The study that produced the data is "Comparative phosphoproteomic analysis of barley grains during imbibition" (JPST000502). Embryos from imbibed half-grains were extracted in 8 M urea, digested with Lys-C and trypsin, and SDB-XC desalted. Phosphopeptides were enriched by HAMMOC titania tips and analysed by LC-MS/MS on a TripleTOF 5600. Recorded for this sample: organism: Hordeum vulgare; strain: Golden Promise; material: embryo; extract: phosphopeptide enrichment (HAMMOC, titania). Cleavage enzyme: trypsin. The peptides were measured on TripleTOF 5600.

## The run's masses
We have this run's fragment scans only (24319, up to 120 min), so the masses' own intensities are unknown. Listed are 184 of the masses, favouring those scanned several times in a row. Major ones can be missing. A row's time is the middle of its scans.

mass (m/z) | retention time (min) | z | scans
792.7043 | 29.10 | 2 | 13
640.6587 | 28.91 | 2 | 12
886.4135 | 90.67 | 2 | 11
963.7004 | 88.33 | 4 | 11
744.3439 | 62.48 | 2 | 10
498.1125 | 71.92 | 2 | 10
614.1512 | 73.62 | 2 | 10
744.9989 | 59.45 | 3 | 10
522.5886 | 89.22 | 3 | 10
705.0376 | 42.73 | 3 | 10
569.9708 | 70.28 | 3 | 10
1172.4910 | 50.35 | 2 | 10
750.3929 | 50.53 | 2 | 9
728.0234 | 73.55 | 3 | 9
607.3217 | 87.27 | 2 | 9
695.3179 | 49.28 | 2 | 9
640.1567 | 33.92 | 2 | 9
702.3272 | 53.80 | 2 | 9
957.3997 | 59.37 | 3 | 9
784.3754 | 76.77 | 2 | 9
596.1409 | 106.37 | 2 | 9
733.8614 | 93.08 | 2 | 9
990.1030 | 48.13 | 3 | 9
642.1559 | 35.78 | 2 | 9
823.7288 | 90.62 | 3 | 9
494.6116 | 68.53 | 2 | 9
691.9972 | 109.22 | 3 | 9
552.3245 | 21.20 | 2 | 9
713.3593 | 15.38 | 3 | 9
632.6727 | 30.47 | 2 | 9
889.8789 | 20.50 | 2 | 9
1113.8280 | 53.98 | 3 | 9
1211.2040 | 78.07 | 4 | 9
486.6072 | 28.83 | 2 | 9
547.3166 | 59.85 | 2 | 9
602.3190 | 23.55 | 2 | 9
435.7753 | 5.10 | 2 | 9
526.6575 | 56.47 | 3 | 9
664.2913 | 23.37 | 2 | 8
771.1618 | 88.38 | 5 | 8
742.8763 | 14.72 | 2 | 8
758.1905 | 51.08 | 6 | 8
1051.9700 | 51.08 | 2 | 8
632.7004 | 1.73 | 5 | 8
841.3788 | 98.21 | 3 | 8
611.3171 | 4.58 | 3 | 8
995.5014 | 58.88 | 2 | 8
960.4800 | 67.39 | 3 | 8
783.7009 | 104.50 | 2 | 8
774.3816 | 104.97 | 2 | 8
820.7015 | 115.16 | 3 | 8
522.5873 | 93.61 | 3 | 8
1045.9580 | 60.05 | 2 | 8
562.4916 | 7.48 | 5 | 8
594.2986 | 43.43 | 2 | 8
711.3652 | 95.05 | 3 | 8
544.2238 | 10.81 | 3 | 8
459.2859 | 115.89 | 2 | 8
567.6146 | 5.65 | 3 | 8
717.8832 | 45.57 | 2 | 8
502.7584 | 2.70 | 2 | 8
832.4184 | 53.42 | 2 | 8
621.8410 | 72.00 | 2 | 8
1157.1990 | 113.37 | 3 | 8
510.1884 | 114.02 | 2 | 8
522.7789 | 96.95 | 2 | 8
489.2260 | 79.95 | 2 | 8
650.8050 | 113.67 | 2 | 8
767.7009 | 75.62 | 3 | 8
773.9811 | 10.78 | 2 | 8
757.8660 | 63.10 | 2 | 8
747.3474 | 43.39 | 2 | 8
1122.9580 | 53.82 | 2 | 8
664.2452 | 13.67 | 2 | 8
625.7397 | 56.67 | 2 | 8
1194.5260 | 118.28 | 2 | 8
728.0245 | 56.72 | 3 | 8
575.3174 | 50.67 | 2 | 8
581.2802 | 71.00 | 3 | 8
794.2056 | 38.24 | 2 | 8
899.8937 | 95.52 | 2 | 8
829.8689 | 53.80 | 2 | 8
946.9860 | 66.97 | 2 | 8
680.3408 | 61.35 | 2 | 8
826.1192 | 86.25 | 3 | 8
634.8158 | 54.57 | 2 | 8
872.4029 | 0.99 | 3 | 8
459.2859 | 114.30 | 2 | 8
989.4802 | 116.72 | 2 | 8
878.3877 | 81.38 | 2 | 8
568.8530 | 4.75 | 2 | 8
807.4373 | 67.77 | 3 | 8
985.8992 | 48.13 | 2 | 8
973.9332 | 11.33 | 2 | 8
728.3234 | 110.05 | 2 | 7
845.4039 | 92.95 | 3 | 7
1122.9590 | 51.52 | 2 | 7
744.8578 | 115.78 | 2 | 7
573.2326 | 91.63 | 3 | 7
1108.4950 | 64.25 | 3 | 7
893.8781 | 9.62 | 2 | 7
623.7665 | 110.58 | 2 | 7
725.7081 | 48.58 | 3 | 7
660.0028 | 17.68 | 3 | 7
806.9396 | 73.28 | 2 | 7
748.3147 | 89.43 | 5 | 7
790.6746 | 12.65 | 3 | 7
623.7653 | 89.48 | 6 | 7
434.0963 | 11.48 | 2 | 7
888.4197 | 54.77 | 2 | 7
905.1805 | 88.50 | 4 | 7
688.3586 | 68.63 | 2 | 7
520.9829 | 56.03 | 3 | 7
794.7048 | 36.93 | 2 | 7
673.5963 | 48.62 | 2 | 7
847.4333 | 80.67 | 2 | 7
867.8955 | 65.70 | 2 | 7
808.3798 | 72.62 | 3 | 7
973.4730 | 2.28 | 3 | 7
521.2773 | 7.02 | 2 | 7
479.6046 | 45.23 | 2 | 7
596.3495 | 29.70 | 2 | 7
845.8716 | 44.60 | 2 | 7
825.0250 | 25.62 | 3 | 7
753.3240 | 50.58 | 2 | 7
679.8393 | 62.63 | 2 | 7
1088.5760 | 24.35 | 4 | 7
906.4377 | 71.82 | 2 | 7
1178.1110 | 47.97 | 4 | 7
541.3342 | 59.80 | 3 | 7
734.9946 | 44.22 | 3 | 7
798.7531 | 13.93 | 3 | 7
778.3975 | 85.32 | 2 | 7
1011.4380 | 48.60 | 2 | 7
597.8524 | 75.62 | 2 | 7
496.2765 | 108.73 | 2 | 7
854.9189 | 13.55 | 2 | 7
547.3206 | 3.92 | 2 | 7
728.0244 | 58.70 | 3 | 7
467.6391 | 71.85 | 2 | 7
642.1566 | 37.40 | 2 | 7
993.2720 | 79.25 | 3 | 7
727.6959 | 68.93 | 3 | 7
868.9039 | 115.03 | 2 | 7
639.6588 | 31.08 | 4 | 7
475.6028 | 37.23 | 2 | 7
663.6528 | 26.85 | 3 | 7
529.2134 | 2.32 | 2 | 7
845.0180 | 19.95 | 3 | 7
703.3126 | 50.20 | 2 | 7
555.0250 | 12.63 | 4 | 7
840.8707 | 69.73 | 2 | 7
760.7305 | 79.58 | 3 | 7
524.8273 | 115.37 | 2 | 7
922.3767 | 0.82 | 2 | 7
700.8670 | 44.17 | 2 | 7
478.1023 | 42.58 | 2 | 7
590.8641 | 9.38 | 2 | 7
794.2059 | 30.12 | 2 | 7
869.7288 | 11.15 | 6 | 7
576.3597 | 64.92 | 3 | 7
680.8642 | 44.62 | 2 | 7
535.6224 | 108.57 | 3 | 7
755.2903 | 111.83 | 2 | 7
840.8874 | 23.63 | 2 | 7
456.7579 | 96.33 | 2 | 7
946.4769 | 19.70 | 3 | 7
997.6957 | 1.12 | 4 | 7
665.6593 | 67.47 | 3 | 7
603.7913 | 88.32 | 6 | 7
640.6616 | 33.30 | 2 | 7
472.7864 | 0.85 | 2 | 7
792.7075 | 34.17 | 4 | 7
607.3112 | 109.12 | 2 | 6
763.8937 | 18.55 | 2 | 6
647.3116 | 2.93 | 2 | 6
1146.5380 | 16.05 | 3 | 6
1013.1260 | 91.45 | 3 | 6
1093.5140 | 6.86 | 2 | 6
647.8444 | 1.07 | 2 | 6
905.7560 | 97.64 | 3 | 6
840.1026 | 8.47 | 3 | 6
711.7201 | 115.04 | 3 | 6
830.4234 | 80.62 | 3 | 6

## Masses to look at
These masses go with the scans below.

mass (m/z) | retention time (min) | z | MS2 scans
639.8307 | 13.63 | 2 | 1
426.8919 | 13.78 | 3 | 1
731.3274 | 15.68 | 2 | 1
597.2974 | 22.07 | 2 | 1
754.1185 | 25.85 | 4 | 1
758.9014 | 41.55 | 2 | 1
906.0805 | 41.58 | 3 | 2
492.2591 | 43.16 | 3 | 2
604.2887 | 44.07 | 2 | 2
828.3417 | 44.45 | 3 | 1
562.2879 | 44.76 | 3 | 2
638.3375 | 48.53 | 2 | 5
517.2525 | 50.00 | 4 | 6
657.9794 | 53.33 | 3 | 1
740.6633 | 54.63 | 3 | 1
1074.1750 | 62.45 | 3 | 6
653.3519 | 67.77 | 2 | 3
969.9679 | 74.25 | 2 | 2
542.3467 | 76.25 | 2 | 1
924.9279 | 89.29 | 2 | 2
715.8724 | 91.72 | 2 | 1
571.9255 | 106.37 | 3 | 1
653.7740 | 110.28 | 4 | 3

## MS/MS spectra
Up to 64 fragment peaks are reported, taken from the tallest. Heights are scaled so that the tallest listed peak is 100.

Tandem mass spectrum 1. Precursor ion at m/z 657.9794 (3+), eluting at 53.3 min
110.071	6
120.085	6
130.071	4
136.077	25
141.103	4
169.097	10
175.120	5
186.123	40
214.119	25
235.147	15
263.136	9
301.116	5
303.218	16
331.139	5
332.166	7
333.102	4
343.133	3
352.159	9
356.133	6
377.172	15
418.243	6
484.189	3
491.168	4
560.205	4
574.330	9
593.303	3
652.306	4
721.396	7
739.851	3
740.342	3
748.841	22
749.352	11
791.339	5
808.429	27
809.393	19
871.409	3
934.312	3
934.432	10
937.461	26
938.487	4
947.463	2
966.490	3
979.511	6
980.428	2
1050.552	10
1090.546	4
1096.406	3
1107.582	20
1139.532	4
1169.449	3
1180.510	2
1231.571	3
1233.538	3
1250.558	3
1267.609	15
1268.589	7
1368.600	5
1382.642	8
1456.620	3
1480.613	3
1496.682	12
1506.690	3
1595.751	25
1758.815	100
Best match: NVYVNDC(+57.02)GLESFGVDRK
ID confidence: 99%
Competing matches: -
Matched peaks: 136.077: immonium Y; 186.123: a2; 214.119: b2; 303.218: y2; 418.243: y3; 574.330: y5; 652.306: prec-NH3^3+; 721.396: y6; 739.851: y13-H2O^2+; 740.342: y13-NH3^2+; 748.841: y13^2+; 808.429: y7; 871.409: y15-NH3^2+; 937.461: y8; 1050.552: y9; 1090.546: y10-NH3; 1107.582: y10; 1233.538: b11-H2O; 1267.609: y11; 1382.642: y12; 1496.682: y13; 1595.751: y14; 1758.815: y15

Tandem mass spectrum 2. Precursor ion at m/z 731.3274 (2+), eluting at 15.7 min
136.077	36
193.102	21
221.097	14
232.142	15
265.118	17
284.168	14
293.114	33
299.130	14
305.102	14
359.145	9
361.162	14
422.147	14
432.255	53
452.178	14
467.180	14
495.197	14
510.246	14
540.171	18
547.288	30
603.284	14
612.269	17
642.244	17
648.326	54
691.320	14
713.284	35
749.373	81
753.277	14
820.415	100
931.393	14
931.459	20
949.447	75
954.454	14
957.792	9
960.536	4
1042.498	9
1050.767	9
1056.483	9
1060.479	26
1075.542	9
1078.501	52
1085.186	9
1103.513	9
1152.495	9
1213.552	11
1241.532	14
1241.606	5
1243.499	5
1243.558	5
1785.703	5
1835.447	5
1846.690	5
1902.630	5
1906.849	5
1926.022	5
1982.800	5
Best match: GYYEEATTDSLGR
ID confidence: 99%
Competing matches: -
Matched peaks: 136.077: immonium Y; 232.142: y2; 265.118: internal YE-CO; 293.114: internal YE; 432.255: y4; 495.197: b4-H2O; 547.288: y5; 612.269: y11-H2O^2+; 642.244: b5; 648.326: y6; 713.284: b6; 749.373: y7; 820.415: y8; 931.459: y9-H2O; 949.447: y9; 1060.479: y10-H2O; 1078.501: y10

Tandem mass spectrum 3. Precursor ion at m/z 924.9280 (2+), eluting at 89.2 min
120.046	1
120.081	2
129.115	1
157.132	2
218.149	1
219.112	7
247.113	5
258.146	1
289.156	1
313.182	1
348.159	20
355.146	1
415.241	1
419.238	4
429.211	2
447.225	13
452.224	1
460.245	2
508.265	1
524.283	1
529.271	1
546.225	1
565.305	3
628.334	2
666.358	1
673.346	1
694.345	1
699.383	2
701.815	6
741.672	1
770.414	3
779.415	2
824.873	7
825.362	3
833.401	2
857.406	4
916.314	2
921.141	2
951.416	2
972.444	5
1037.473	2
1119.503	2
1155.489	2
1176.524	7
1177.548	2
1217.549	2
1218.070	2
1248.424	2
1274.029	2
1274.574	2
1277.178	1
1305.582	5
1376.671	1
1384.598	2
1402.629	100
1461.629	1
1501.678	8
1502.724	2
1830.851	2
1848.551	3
Best match: TVM(+15.99)VPEGFDYELYNR
ID confidence: 99%
Competing matches: -
Matched peaks: 120.081: immonium F; 348.159: b3; 429.211: b4-H2O; 447.225: b4; 452.224: y3; 565.305: y4; 694.345: y5; 701.815: y11^2+; 824.873: y13^2+; 857.406: y6; 972.444: y7; 1119.503: y8; 1155.489: b10; 1176.524: y9; 1305.582: y10; 1384.598: y11-H2O; 1402.629: y11; 1501.678: y12

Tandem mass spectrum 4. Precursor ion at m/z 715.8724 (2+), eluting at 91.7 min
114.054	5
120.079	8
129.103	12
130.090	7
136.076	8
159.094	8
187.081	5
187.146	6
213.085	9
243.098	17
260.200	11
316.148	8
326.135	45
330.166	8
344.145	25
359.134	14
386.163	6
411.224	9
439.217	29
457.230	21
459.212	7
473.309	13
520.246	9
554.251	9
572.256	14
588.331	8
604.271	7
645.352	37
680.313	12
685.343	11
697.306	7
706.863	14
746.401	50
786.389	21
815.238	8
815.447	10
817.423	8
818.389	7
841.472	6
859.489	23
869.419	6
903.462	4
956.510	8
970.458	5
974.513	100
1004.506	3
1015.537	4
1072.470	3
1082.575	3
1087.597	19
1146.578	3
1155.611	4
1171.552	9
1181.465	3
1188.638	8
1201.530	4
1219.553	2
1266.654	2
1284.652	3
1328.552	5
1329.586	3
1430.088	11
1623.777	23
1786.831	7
Best match: (+42.01)-AETIDLTGDGGVLK
ID confidence: 99%
Competing matches: -
Matched peaks: 114.054: b1; 129.103: y1-H2O; 243.098: b2; 260.200: y2; 316.148: a3; 326.135: b3-H2O; 330.166: internal TID; 344.145: b3; 439.217: b4-H2O; 457.230: b4; 459.212: internal ETID; 473.309: y5; 554.251: b5-H2O; 572.256: b5; 588.331: y6; 645.352: y7; 685.343: b6; 706.863: prec-H2O^2+; 746.401: y8; 786.389: b7; 841.472: y9-H2O; 859.489: y9; 956.510: y10-H2O; 974.513: y10; 1072.470: b11; 1087.597: y11; 1171.552: b12; 1188.638: y12; 1284.652: b13

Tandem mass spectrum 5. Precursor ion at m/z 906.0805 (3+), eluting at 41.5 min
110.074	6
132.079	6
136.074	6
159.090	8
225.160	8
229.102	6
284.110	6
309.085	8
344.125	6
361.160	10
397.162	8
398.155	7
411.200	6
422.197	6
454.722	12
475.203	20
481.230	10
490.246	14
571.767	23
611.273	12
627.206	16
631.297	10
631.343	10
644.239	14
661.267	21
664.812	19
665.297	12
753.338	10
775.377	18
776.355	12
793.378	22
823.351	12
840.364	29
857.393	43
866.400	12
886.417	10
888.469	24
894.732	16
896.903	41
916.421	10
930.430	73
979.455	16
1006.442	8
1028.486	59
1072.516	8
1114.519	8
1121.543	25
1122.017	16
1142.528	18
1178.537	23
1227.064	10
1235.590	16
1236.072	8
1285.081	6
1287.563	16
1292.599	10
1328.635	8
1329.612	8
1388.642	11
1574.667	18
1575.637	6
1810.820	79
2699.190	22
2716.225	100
Best match: HRPTSGANSAYWTTNSGAPVWNNNN
ID confidence: 99%
Competing matches: -
Matched peaks: 136.074: immonium Y; 159.090: immonium W; 344.125: y3-NH3; 411.200: b8^2+; 454.722: b9^2+; 481.230: b10-H2O^2+; 490.246: b10^2+; 571.767: b11^2+; 644.239: y5-NH3; 661.267: y5; 664.812: b12^2+; 840.364: y7-NH3; 857.393: y7; 866.400: b16^2+; 930.430: b18^2+; 979.455: b10; 1028.486: b20^2+; 1121.543: b21^2+; 1142.528: b11; 1178.537: b22^2+; 1227.064: b23-NH3^2+; 1235.590: b23^2+; 1287.563: y12; 1292.599: b24^2+; 1328.635: b12; 1388.642: y13; 2716.225: prec

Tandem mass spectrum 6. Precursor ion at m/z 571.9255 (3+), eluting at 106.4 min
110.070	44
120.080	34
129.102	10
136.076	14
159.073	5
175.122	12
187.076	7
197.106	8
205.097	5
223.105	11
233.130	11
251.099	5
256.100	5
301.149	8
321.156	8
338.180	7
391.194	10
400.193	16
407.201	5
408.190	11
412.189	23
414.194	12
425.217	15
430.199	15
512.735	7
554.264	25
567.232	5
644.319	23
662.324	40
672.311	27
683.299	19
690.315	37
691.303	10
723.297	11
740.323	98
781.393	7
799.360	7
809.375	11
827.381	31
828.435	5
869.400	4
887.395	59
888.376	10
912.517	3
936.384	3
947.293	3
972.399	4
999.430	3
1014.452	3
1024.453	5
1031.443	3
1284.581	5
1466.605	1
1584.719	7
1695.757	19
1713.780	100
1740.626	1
Best match: ESGRPYHFGEESYR
ID confidence: 99%
Competing matches: -
Matched peaks: 110.070: immonium H; 120.080: immonium F; 136.076: immonium Y; 175.122: y1; 205.097: internal FG; 321.156: y2-NH3; 338.180: y2; 407.201: y3-H2O; 408.190: y3-NH3; 412.189: b4-H2O; 414.194: b7^2+; 425.217: y3; 430.199: b4; 512.735: y8^2+; 554.264: y4; 662.324: a6; 672.311: b6-H2O; 683.299: y5; 690.315: b6; 723.297: y6-NH3; 740.323: y6; 809.375: b7-H2O; 827.381: b7; 887.395: y7; 1014.452: b9-NH3; 1024.453: y8; 1284.581: y10; 1584.719: y13

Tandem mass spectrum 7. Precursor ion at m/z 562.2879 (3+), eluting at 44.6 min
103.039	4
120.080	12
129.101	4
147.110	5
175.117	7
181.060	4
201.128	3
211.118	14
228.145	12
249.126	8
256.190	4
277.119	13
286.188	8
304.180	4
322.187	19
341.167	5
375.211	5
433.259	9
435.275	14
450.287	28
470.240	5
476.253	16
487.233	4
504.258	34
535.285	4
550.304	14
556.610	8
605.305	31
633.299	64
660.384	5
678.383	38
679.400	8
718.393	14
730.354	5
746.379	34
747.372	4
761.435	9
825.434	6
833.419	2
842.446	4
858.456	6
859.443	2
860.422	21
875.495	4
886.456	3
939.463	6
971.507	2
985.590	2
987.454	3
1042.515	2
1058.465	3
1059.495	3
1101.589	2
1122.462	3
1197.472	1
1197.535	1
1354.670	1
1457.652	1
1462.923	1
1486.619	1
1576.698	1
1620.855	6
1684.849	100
Best match: ARFEELNM(+15.99)DLFRK
ID confidence: 99%
Competing matches: -
Matched peaks: 120.080: immonium F; 129.101: y1-H2O; 147.110: y1; 211.118: b2-NH3; 228.145: b2; 277.119: internal FE; 286.188: y2-NH3; 375.211: b3; 433.259: y3-NH3; 450.287: y3; 470.240: y7^2+; 487.233: b4-NH3; 504.258: b4; 556.610: prec-NH3^3+; 605.305: a5; 633.299: b5; 660.384: y5-H2O; 678.383: y5; 746.379: b6; 825.434: y6; 860.422: b7; 939.463: y7; 1684.849: prec

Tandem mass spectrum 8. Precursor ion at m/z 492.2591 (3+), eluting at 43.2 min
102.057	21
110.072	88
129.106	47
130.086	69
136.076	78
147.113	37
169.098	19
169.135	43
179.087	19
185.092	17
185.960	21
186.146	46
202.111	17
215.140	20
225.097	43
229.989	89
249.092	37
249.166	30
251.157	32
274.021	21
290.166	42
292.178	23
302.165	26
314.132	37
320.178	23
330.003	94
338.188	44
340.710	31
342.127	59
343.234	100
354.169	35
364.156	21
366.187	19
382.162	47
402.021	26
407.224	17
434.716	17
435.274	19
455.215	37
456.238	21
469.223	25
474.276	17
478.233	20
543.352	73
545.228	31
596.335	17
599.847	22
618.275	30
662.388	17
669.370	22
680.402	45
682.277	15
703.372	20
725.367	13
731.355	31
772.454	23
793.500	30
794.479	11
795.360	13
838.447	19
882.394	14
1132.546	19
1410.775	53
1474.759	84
Best match: M(+15.99)EEIYLHSLPVK
ID confidence: 99%
Competing matches: -
Matched peaks: 110.072: immonium H; 130.086: y1-NH3; 136.076: immonium Y; 147.113: y1; 249.092: a2; 340.710: y6^2+; 343.234: y3; 455.215: b4-CH4SO; 543.352: y5; 599.847: y10^2+; 618.275: b5-CH4SO; 682.277: b5; 793.500: y7; 795.360: b6; 1132.546: b9; 1474.759: prec

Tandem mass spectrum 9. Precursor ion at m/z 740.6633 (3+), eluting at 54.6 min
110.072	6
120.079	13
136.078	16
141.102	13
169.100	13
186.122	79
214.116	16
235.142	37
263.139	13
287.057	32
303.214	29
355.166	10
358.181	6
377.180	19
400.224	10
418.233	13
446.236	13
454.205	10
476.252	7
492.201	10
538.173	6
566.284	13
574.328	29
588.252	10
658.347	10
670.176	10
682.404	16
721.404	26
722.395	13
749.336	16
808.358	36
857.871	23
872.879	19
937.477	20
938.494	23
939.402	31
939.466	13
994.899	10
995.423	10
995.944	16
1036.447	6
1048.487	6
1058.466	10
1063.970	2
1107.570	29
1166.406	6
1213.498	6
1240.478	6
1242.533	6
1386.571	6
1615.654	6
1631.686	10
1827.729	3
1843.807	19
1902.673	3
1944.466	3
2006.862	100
Relative to scan 1, this peptide measures about 248.05 Da heavier. Shared peaks include that scan's b2, y2, y3, y5, y6, y8 and y10. Moved by the same mass, divided by the ion's charge: that scan's y13^2+ to 872.879, y14 to 1843.807, y15 to 2006.862.
Best match: NVYVNDC(+305.07)GLESFGVDRK
ID confidence: 85%
Competing matches: something else (15%)
Matched peaks: 120.079: immonium F; 136.078: immonium Y; 186.122: a2; 214.116: b2; 235.142: internal VY-CO; 263.139: internal VY; 303.214: y2; 377.180: b3; 400.224: y3-H2O; 418.233: y3; 476.252: b4; 574.328: y5; 721.404: y6; 749.336: y11-H2O^2+; 872.879: y13^2+; 937.477: y8; 995.423: y15-NH3^2+; 1107.570: y10; 1843.807: y14; 2006.862: y15

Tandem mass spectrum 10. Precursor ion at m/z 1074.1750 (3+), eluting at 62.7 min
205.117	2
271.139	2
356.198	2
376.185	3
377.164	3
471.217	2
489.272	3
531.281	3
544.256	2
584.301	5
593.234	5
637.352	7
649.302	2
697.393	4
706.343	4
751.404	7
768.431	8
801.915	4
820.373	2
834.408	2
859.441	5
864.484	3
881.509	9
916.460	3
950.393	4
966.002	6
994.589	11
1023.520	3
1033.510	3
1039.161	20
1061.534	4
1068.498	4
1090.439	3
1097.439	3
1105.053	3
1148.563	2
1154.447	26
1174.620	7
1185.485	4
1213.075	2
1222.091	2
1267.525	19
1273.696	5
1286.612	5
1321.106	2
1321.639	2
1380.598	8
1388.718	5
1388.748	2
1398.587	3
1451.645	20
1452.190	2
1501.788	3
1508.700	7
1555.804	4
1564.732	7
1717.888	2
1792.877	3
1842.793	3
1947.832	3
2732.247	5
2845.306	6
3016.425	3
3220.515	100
Best match: DHDKPIQQVLVDLTDGGVDYSFEC(+57.02)IGNVS
ID confidence: 75%
Competing matches: DHDKPIQQVIVDLTDGGVDYSFEC(+57.02)IGNVS (20%)
The I/L forms fit the peaks equally well.
Matched peaks for the first candidate: 205.117: y2; 271.139: internal GNV; 376.185: y4; 489.272: y5; 531.281: b9^2+; 637.352: b11^2+; 649.302: y6; 706.343: b6; 751.404: b13^2+; 801.915: b14^2+; 834.408: b7; 859.441: b15^2+; 916.460: b17^2+; 966.002: b18^2+; 1023.520: b19^2+; 1061.534: b9; 1068.498: prec-NH3^3+; 1105.053: b20^2+; 1148.563: b21^2+; 1174.620: b10; 1213.075: b22-H2O^2+; 1222.091: b22^2+; 1273.696: b11; 1286.612: b23^2+; 1388.718: b12; 1501.788: b13; 1508.700: b27^2+; 1717.888: b15; 1947.832: y18; 2732.247: b24; 2845.306: b25; 3016.425: b27; 3220.515: prec

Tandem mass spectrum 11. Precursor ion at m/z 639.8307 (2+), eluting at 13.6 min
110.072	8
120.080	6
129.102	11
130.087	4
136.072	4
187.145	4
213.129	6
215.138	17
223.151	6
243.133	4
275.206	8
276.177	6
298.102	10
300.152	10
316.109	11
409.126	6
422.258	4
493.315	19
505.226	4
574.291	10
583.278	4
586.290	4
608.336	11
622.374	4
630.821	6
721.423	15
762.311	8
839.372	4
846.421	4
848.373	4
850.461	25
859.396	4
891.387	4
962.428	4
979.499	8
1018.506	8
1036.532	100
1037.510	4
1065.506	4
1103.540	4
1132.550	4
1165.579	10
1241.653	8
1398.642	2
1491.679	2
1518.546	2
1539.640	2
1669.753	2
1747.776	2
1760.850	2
Best match: LEGEELDAFKK
ID confidence: 99%
Competing matches: -
Matched peaks: 120.080: immonium F; 129.102: y1-H2O; 130.087: y1-NH3; 215.138: a2; 243.133: b2; 275.206: y2; 300.152: b3; 493.315: y4; 574.291: y10-H2O^2+; 608.336: y5; 630.821: prec-H2O^2+; 721.423: y6; 839.372: b8-H2O; 850.461: y7; 979.499: y8; 1018.506: y9-H2O; 1036.532: y9; 1132.550: b10; 1165.579: y10

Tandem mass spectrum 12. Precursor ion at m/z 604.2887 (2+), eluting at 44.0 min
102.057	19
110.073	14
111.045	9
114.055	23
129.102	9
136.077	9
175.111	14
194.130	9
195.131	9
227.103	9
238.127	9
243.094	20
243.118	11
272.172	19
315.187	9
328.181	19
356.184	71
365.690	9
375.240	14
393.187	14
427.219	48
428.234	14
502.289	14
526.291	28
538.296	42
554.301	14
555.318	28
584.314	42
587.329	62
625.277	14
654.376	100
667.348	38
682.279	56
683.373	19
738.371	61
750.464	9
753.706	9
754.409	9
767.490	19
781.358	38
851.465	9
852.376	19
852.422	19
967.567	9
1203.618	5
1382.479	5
Best match: (+42.01)-AEIAVGVSS(+79.97)PR
ID confidence: 85%
Competing matches: (+42.01)-AEIAVGVS(+79.97)SPR (15%)
The fragments leave the site open.
Matched peaks for the first candidate: 114.055: b1; 243.094: b2; 272.172: y2; 328.181: a3; 356.184: b3; 427.219: b4; 526.291: b5; 584.314: y6-H3PO4; 625.277: y5; 682.279: y6; 683.373: y7-H3PO4; 754.409: y8-H3PO4; 781.358: y7

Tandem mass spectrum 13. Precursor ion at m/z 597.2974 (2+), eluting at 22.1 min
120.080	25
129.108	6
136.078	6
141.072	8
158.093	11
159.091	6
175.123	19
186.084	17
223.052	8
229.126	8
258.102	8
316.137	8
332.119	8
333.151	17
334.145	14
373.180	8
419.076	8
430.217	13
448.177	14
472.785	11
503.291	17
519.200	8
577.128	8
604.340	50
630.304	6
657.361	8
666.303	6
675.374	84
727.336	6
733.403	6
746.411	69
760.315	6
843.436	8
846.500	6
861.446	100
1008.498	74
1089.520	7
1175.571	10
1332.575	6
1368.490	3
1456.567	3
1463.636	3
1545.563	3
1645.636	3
Best match: NAFDAATSGIAR
ID confidence: 99%
Competing matches: -
Matched peaks: 120.080: immonium F; 158.093: a2; 186.084: b2; 229.126: y2-NH3; 333.151: b3; 448.177: b4; 503.291: y5; 604.340: y6; 657.361: y7-H2O; 675.374: y7; 746.411: y8; 760.315: b8-H2O; 843.436: y9-H2O; 861.446: y9; 1008.498: y10

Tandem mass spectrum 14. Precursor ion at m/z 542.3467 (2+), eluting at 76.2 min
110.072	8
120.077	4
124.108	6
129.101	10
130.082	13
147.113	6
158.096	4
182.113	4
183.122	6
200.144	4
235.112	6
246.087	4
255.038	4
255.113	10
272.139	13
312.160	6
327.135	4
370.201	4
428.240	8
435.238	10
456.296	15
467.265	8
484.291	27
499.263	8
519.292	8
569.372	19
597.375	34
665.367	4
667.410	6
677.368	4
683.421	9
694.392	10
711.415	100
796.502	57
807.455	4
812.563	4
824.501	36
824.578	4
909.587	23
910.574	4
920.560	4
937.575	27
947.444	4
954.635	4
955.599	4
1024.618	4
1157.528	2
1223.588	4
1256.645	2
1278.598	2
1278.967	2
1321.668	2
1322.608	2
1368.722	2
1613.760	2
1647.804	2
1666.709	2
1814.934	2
Best match: RDVLLNLLK
ID confidence: 99%
Competing matches: -
Matched peaks: 147.113: y1; 255.113: b2-NH3; 272.139: b2; 456.296: a4; 467.265: b4-NH3; 484.291: b4; 597.375: b5; 683.421: a6; 694.392: b6-NH3; 711.415: b6; 796.502: a7; 812.563: y7; 824.501: b7; 909.587: y8-H2O; 910.574: y8-NH3; 920.560: b8-NH3; 937.575: b8

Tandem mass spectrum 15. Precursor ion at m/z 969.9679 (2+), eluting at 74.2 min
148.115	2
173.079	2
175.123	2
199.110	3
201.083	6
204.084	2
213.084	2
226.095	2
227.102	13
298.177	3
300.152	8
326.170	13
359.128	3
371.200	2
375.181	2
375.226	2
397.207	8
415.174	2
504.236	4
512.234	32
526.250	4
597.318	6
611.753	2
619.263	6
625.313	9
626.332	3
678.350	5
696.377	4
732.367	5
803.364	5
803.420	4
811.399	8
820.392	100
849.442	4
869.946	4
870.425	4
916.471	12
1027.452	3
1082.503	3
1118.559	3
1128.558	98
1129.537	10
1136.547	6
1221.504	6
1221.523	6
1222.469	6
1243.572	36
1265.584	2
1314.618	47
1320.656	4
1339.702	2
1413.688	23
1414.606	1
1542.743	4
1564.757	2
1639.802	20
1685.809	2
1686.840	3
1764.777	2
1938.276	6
Best match: EAVPEVADPDLALDEAER
ID confidence: 99%
Competing matches: -
Matched peaks: 227.102: internal PE; 300.152: b3; 326.170: internal VPE; 397.207: b4; 504.236: y4; 512.234: internal PEVAD; 526.250: b5; 619.263: y5; 625.313: b6; 678.350: b7-H2O; 732.367: y6; 811.399: b8; 820.392: y15^2+; 916.471: y8; 1128.558: y10; 1136.547: b11; 1243.572: y11; 1314.618: y12; 1320.656: b13; 1413.688: y13; 1542.743: y14; 1564.757: b15; 1639.802: y15

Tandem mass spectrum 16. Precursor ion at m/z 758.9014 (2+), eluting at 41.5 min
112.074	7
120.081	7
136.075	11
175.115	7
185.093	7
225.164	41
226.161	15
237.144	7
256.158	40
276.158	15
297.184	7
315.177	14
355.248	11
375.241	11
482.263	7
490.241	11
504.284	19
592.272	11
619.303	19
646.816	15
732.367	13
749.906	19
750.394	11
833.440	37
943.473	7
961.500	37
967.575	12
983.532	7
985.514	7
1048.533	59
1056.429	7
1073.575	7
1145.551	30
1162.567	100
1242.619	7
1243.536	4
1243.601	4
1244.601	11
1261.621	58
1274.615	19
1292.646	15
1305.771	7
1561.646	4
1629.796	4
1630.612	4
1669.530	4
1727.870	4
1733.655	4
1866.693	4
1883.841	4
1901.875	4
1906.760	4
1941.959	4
Best match: AAIVNSQTLDEVTR
ID confidence: 99%
Competing matches: -
Matched peaks: 375.241: y3; 504.284: y4; 619.303: y5; 749.906: prec-H2O^2+; 750.394: prec-NH3^2+; 833.440: y7; 943.473: y8-H2O; 961.500: y8; 1048.533: y9; 1145.551: y10-NH3; 1162.567: y10; 1244.601: y11-NH3; 1261.621: y11

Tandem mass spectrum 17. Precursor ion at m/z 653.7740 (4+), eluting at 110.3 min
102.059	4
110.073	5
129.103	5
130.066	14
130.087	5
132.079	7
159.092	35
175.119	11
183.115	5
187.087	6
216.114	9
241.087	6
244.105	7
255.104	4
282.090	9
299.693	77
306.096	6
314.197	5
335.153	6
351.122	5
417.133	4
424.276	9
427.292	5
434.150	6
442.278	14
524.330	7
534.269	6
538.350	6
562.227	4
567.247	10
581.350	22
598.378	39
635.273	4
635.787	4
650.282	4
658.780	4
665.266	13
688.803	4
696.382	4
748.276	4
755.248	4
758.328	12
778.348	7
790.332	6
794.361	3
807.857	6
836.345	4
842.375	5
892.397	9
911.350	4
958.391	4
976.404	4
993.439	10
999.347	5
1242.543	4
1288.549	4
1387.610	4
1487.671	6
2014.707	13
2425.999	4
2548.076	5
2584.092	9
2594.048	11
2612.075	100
Best match: no confident match

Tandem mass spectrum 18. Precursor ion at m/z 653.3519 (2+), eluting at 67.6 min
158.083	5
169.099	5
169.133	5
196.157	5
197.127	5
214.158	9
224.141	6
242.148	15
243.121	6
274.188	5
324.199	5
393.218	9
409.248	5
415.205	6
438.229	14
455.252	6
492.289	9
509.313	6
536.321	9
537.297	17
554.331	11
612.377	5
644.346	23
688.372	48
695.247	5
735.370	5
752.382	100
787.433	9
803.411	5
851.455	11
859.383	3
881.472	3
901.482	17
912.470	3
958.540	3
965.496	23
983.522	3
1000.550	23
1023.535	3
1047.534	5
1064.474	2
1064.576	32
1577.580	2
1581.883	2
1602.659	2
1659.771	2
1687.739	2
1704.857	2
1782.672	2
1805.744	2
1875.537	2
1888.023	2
Best match: QIVNVPSFM(+15.99)VR
ID confidence: 99%
Competing matches: -
Matched peaks: 214.158: a2; 224.141: b2-H2O; 242.148: b2; 274.188: y2; 324.199: b3-NH3; 438.229: b4-NH3; 536.321: b5-H2O; 537.297: b5-NH3; 554.331: b5; 644.346: prec-H2O^2+; 735.370: y6-NH3; 752.382: y6; 851.455: y7; 965.496: y8; 1047.534: y9-NH3; 1064.576: y9

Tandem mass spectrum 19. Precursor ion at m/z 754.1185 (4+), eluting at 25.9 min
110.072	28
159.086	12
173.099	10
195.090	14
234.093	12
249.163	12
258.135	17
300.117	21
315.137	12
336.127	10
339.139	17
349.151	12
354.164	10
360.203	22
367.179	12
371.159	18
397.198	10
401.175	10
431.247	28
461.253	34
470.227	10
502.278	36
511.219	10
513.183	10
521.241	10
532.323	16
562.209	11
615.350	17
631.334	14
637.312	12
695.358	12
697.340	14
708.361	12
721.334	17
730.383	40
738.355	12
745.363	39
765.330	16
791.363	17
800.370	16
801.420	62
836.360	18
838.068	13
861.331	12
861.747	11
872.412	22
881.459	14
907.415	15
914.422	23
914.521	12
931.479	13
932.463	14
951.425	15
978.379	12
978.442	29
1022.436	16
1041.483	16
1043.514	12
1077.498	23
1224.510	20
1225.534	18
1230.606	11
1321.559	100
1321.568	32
Best match: AM(+15.99)EEREEKPKVPSTDPDGSLADLAAGQR
ID confidence: 90%
Competing matches: -
Matched peaks: 360.203: y3; 470.227: internal PDGSL; 502.278: y5; 615.350: y6; 708.361: y21^3+; 730.383: y7; 738.355: b20^3+; 800.370: b22^3+; 801.420: y8; 838.068: b23^3+; 861.747: b24^3+; 872.412: b15^2+; 914.521: y9; 932.463: y26^3+; 978.442: b17^2+; 1041.483: b19-H2O^2+

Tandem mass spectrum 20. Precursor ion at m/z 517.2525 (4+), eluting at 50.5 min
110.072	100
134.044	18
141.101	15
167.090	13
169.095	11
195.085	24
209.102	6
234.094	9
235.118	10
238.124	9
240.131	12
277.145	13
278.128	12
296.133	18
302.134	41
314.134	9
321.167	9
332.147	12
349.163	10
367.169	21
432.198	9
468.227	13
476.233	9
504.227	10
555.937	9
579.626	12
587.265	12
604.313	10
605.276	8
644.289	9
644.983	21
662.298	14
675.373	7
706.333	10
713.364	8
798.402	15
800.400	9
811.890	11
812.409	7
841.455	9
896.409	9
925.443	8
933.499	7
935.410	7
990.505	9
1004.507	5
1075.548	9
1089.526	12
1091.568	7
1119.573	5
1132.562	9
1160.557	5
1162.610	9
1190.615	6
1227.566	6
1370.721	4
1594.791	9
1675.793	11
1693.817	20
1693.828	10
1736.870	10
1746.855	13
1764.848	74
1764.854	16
Best match: HGTAHTGPHGHHRPAAAAPAD
ID confidence: 99%
Competing matches: -
Matched peaks: 110.072: immonium H; 134.044: y1; 141.101: internal PA-CO; 167.090: a2; 169.095: internal PA; 195.085: b2; 209.102: internal AH; 235.118: internal PH; 240.131: internal PAA; 278.128: b3-H2O; 296.133: b3; 302.134: y3; 332.147: internal HGH; 349.163: b4-H2O; 367.169: b4; 476.233: a5; 504.227: b5; 587.265: b6-H2O; 605.276: b6; 644.289: b7-H2O; 644.983: b20^3+; 662.298: b7; 811.890: b16^2+; 896.409: b9; 935.410: b10-H2O; 1227.566: b12; 1675.793: b17-H2O; 1693.817: b17; 1746.855: b18-H2O; 1764.854: b18

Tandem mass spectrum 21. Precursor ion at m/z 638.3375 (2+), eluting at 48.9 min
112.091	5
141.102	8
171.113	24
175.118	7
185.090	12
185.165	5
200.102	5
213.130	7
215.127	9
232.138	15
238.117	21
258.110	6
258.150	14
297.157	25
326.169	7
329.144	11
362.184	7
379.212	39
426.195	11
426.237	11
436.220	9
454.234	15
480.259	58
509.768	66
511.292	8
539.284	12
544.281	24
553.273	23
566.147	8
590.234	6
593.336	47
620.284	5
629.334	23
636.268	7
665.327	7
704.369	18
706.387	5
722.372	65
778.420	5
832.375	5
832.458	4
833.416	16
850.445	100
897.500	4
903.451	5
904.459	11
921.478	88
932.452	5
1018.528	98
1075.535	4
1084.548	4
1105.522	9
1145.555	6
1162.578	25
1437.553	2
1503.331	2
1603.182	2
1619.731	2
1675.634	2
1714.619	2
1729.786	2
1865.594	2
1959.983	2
Best match: LGSPAQELTFGR
ID confidence: 99%
Competing matches: -
Matched peaks: 171.113: b2; 175.118: y1; 185.090: internal SP; 200.102: internal AQ; 232.138: y2; 297.157: internal PAQ; 329.144: internal AQE; 362.184: y3-NH3; 379.212: y3; 426.195: internal PAQE; 426.237: b5; 480.259: y4; 509.768: y9^2+; 539.284: internal PAQEL; 544.281: y10-H2O^2+; 593.336: y5; 629.334: prec-H2O^2+; 665.327: b7-H2O; 704.369: y6-H2O; 722.372: y6; 778.420: b8-H2O; 833.416: y7-NH3; 850.445: y7; 903.451: y8-H2O; 904.459: y8-NH3; 921.478: y8; 1018.528: y9; 1084.548: b11-NH3; 1145.555: y11-NH3; 1162.578: y11

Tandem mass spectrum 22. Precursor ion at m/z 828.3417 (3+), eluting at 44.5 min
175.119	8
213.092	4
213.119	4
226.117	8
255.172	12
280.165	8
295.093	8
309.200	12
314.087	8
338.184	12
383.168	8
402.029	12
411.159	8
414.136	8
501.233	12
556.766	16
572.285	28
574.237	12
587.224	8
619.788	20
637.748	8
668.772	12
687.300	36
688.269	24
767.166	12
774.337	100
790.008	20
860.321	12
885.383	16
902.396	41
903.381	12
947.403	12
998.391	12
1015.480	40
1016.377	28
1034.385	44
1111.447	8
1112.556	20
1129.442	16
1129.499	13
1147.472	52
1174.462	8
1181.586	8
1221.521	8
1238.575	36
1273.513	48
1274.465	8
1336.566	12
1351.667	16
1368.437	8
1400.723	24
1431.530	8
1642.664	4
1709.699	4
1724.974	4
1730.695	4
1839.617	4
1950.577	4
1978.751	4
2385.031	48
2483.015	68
Best match: DASHYNGDSSIGS(+79.97)PLQSDAYYR
ID confidence: 99%
Competing matches: -
Matched peaks: 175.119: y1; 338.184: y2; 383.168: a4; 411.159: b4; 556.766: y9^2+; 572.285: y4; 574.237: b11^2+; 619.788: y11-H3PO4^2+; 668.772: y11^2+; 687.300: y5; 688.269: b6; 774.337: y6; 860.321: b8; 885.383: y7-NH3; 902.396: y7; 1015.480: y8; 1016.377: b10-H2O; 1034.385: b10; 1112.556: y9; 1129.442: b11-H2O; 1147.472: b11; 1238.575: y11-H3PO4; 1273.513: b13-H3PO4; 1336.566: y11; 1351.667: y12-H3PO4; 1709.699: b16; 2483.015: prec

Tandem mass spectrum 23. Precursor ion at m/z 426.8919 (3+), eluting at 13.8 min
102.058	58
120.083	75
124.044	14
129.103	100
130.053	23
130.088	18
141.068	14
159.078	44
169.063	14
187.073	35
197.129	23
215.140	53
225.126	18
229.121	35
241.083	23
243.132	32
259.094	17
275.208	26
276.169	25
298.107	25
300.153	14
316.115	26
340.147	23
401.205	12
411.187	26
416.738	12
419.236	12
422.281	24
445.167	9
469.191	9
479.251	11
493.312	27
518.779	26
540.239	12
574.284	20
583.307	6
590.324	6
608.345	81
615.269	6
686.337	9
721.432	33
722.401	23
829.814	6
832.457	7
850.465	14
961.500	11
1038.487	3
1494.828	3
Same neutral mass as scan 11, in a different charge state and at about the same time. The peaks in common include that scan's b2, b3, y2, y4, y5, y6 and y7.
Best match: LEGEELDAFKK
ID confidence: 98%
Competing matches: -
Matched peaks: 120.083: immonium F; 129.103: y1-H2O; 130.088: y1-NH3; 159.078: internal EG-CO; 169.063: internal EG-H2O; 187.073: internal EG; 215.140: a2; 225.126: b2-H2O; 229.121: internal LD; 241.083: internal EE-H2O; 243.132: b2; 259.094: internal EE; 275.208: y2; 298.107: internal EGE-H2O; 300.153: b3; 316.115: internal EGE; 411.187: b4-H2O; 416.738: y7-H2O^2+; 422.281: y3; 493.312: y4; 518.779: y9^2+; 540.239: b5-H2O; 574.284: y10-H2O^2+; 590.324: y5-H2O; 608.345: y5; 721.432: y6; 832.457: y7-H2O; 850.465: y7; 961.500: y8-H2O

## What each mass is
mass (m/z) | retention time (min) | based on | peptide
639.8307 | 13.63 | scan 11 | LEGEELDAFKK
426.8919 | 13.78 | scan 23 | LEGEELDAFKK
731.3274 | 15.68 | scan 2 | GYYEEATTDSLGR
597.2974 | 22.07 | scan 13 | NAFDAATSGIAR
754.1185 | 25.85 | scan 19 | AM(+15.99)EEREEKPKVPSTDPDGSLADLAAGQR
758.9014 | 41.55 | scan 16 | AAIVNSQTLDEVTR
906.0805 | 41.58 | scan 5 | HRPTSGANSAYWTTNSGAPVWNNNN
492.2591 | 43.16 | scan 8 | M(+15.99)EEIYLHSLPVK
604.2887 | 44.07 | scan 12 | (+42.01)-AEIAVGVSS(+79.97)PR (site uncertain)
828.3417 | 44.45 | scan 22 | DASHYNGDSSIGS(+79.97)PLQSDAYYR
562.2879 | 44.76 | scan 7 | ARFEELNM(+15.99)DLFRK
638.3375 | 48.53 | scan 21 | LGSPAQELTFGR
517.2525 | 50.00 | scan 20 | HGTAHTGPHGHHRPAAAAPAD
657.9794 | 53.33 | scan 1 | NVYVNDC(+57.02)GLESFGVDRK
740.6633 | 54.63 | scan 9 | NVYVNDC(+305.07)GLESFGVDRK
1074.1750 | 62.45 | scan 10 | DHDKPIQQVLVDLTDGGVDYSFEC(+57.02)IGNVS (I or L uncertain)
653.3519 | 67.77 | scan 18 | QIVNVPSFM(+15.99)VR
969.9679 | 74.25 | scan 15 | EAVPEVADPDLALDEAER
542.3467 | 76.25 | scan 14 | RDVLLNLLK
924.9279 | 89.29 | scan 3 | TVM(+15.99)VPEGFDYELYNR
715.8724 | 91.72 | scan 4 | (+42.01)-AETIDLTGDGGVLK
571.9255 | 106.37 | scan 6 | ESGRPYHFGEESYR
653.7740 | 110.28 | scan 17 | not assigned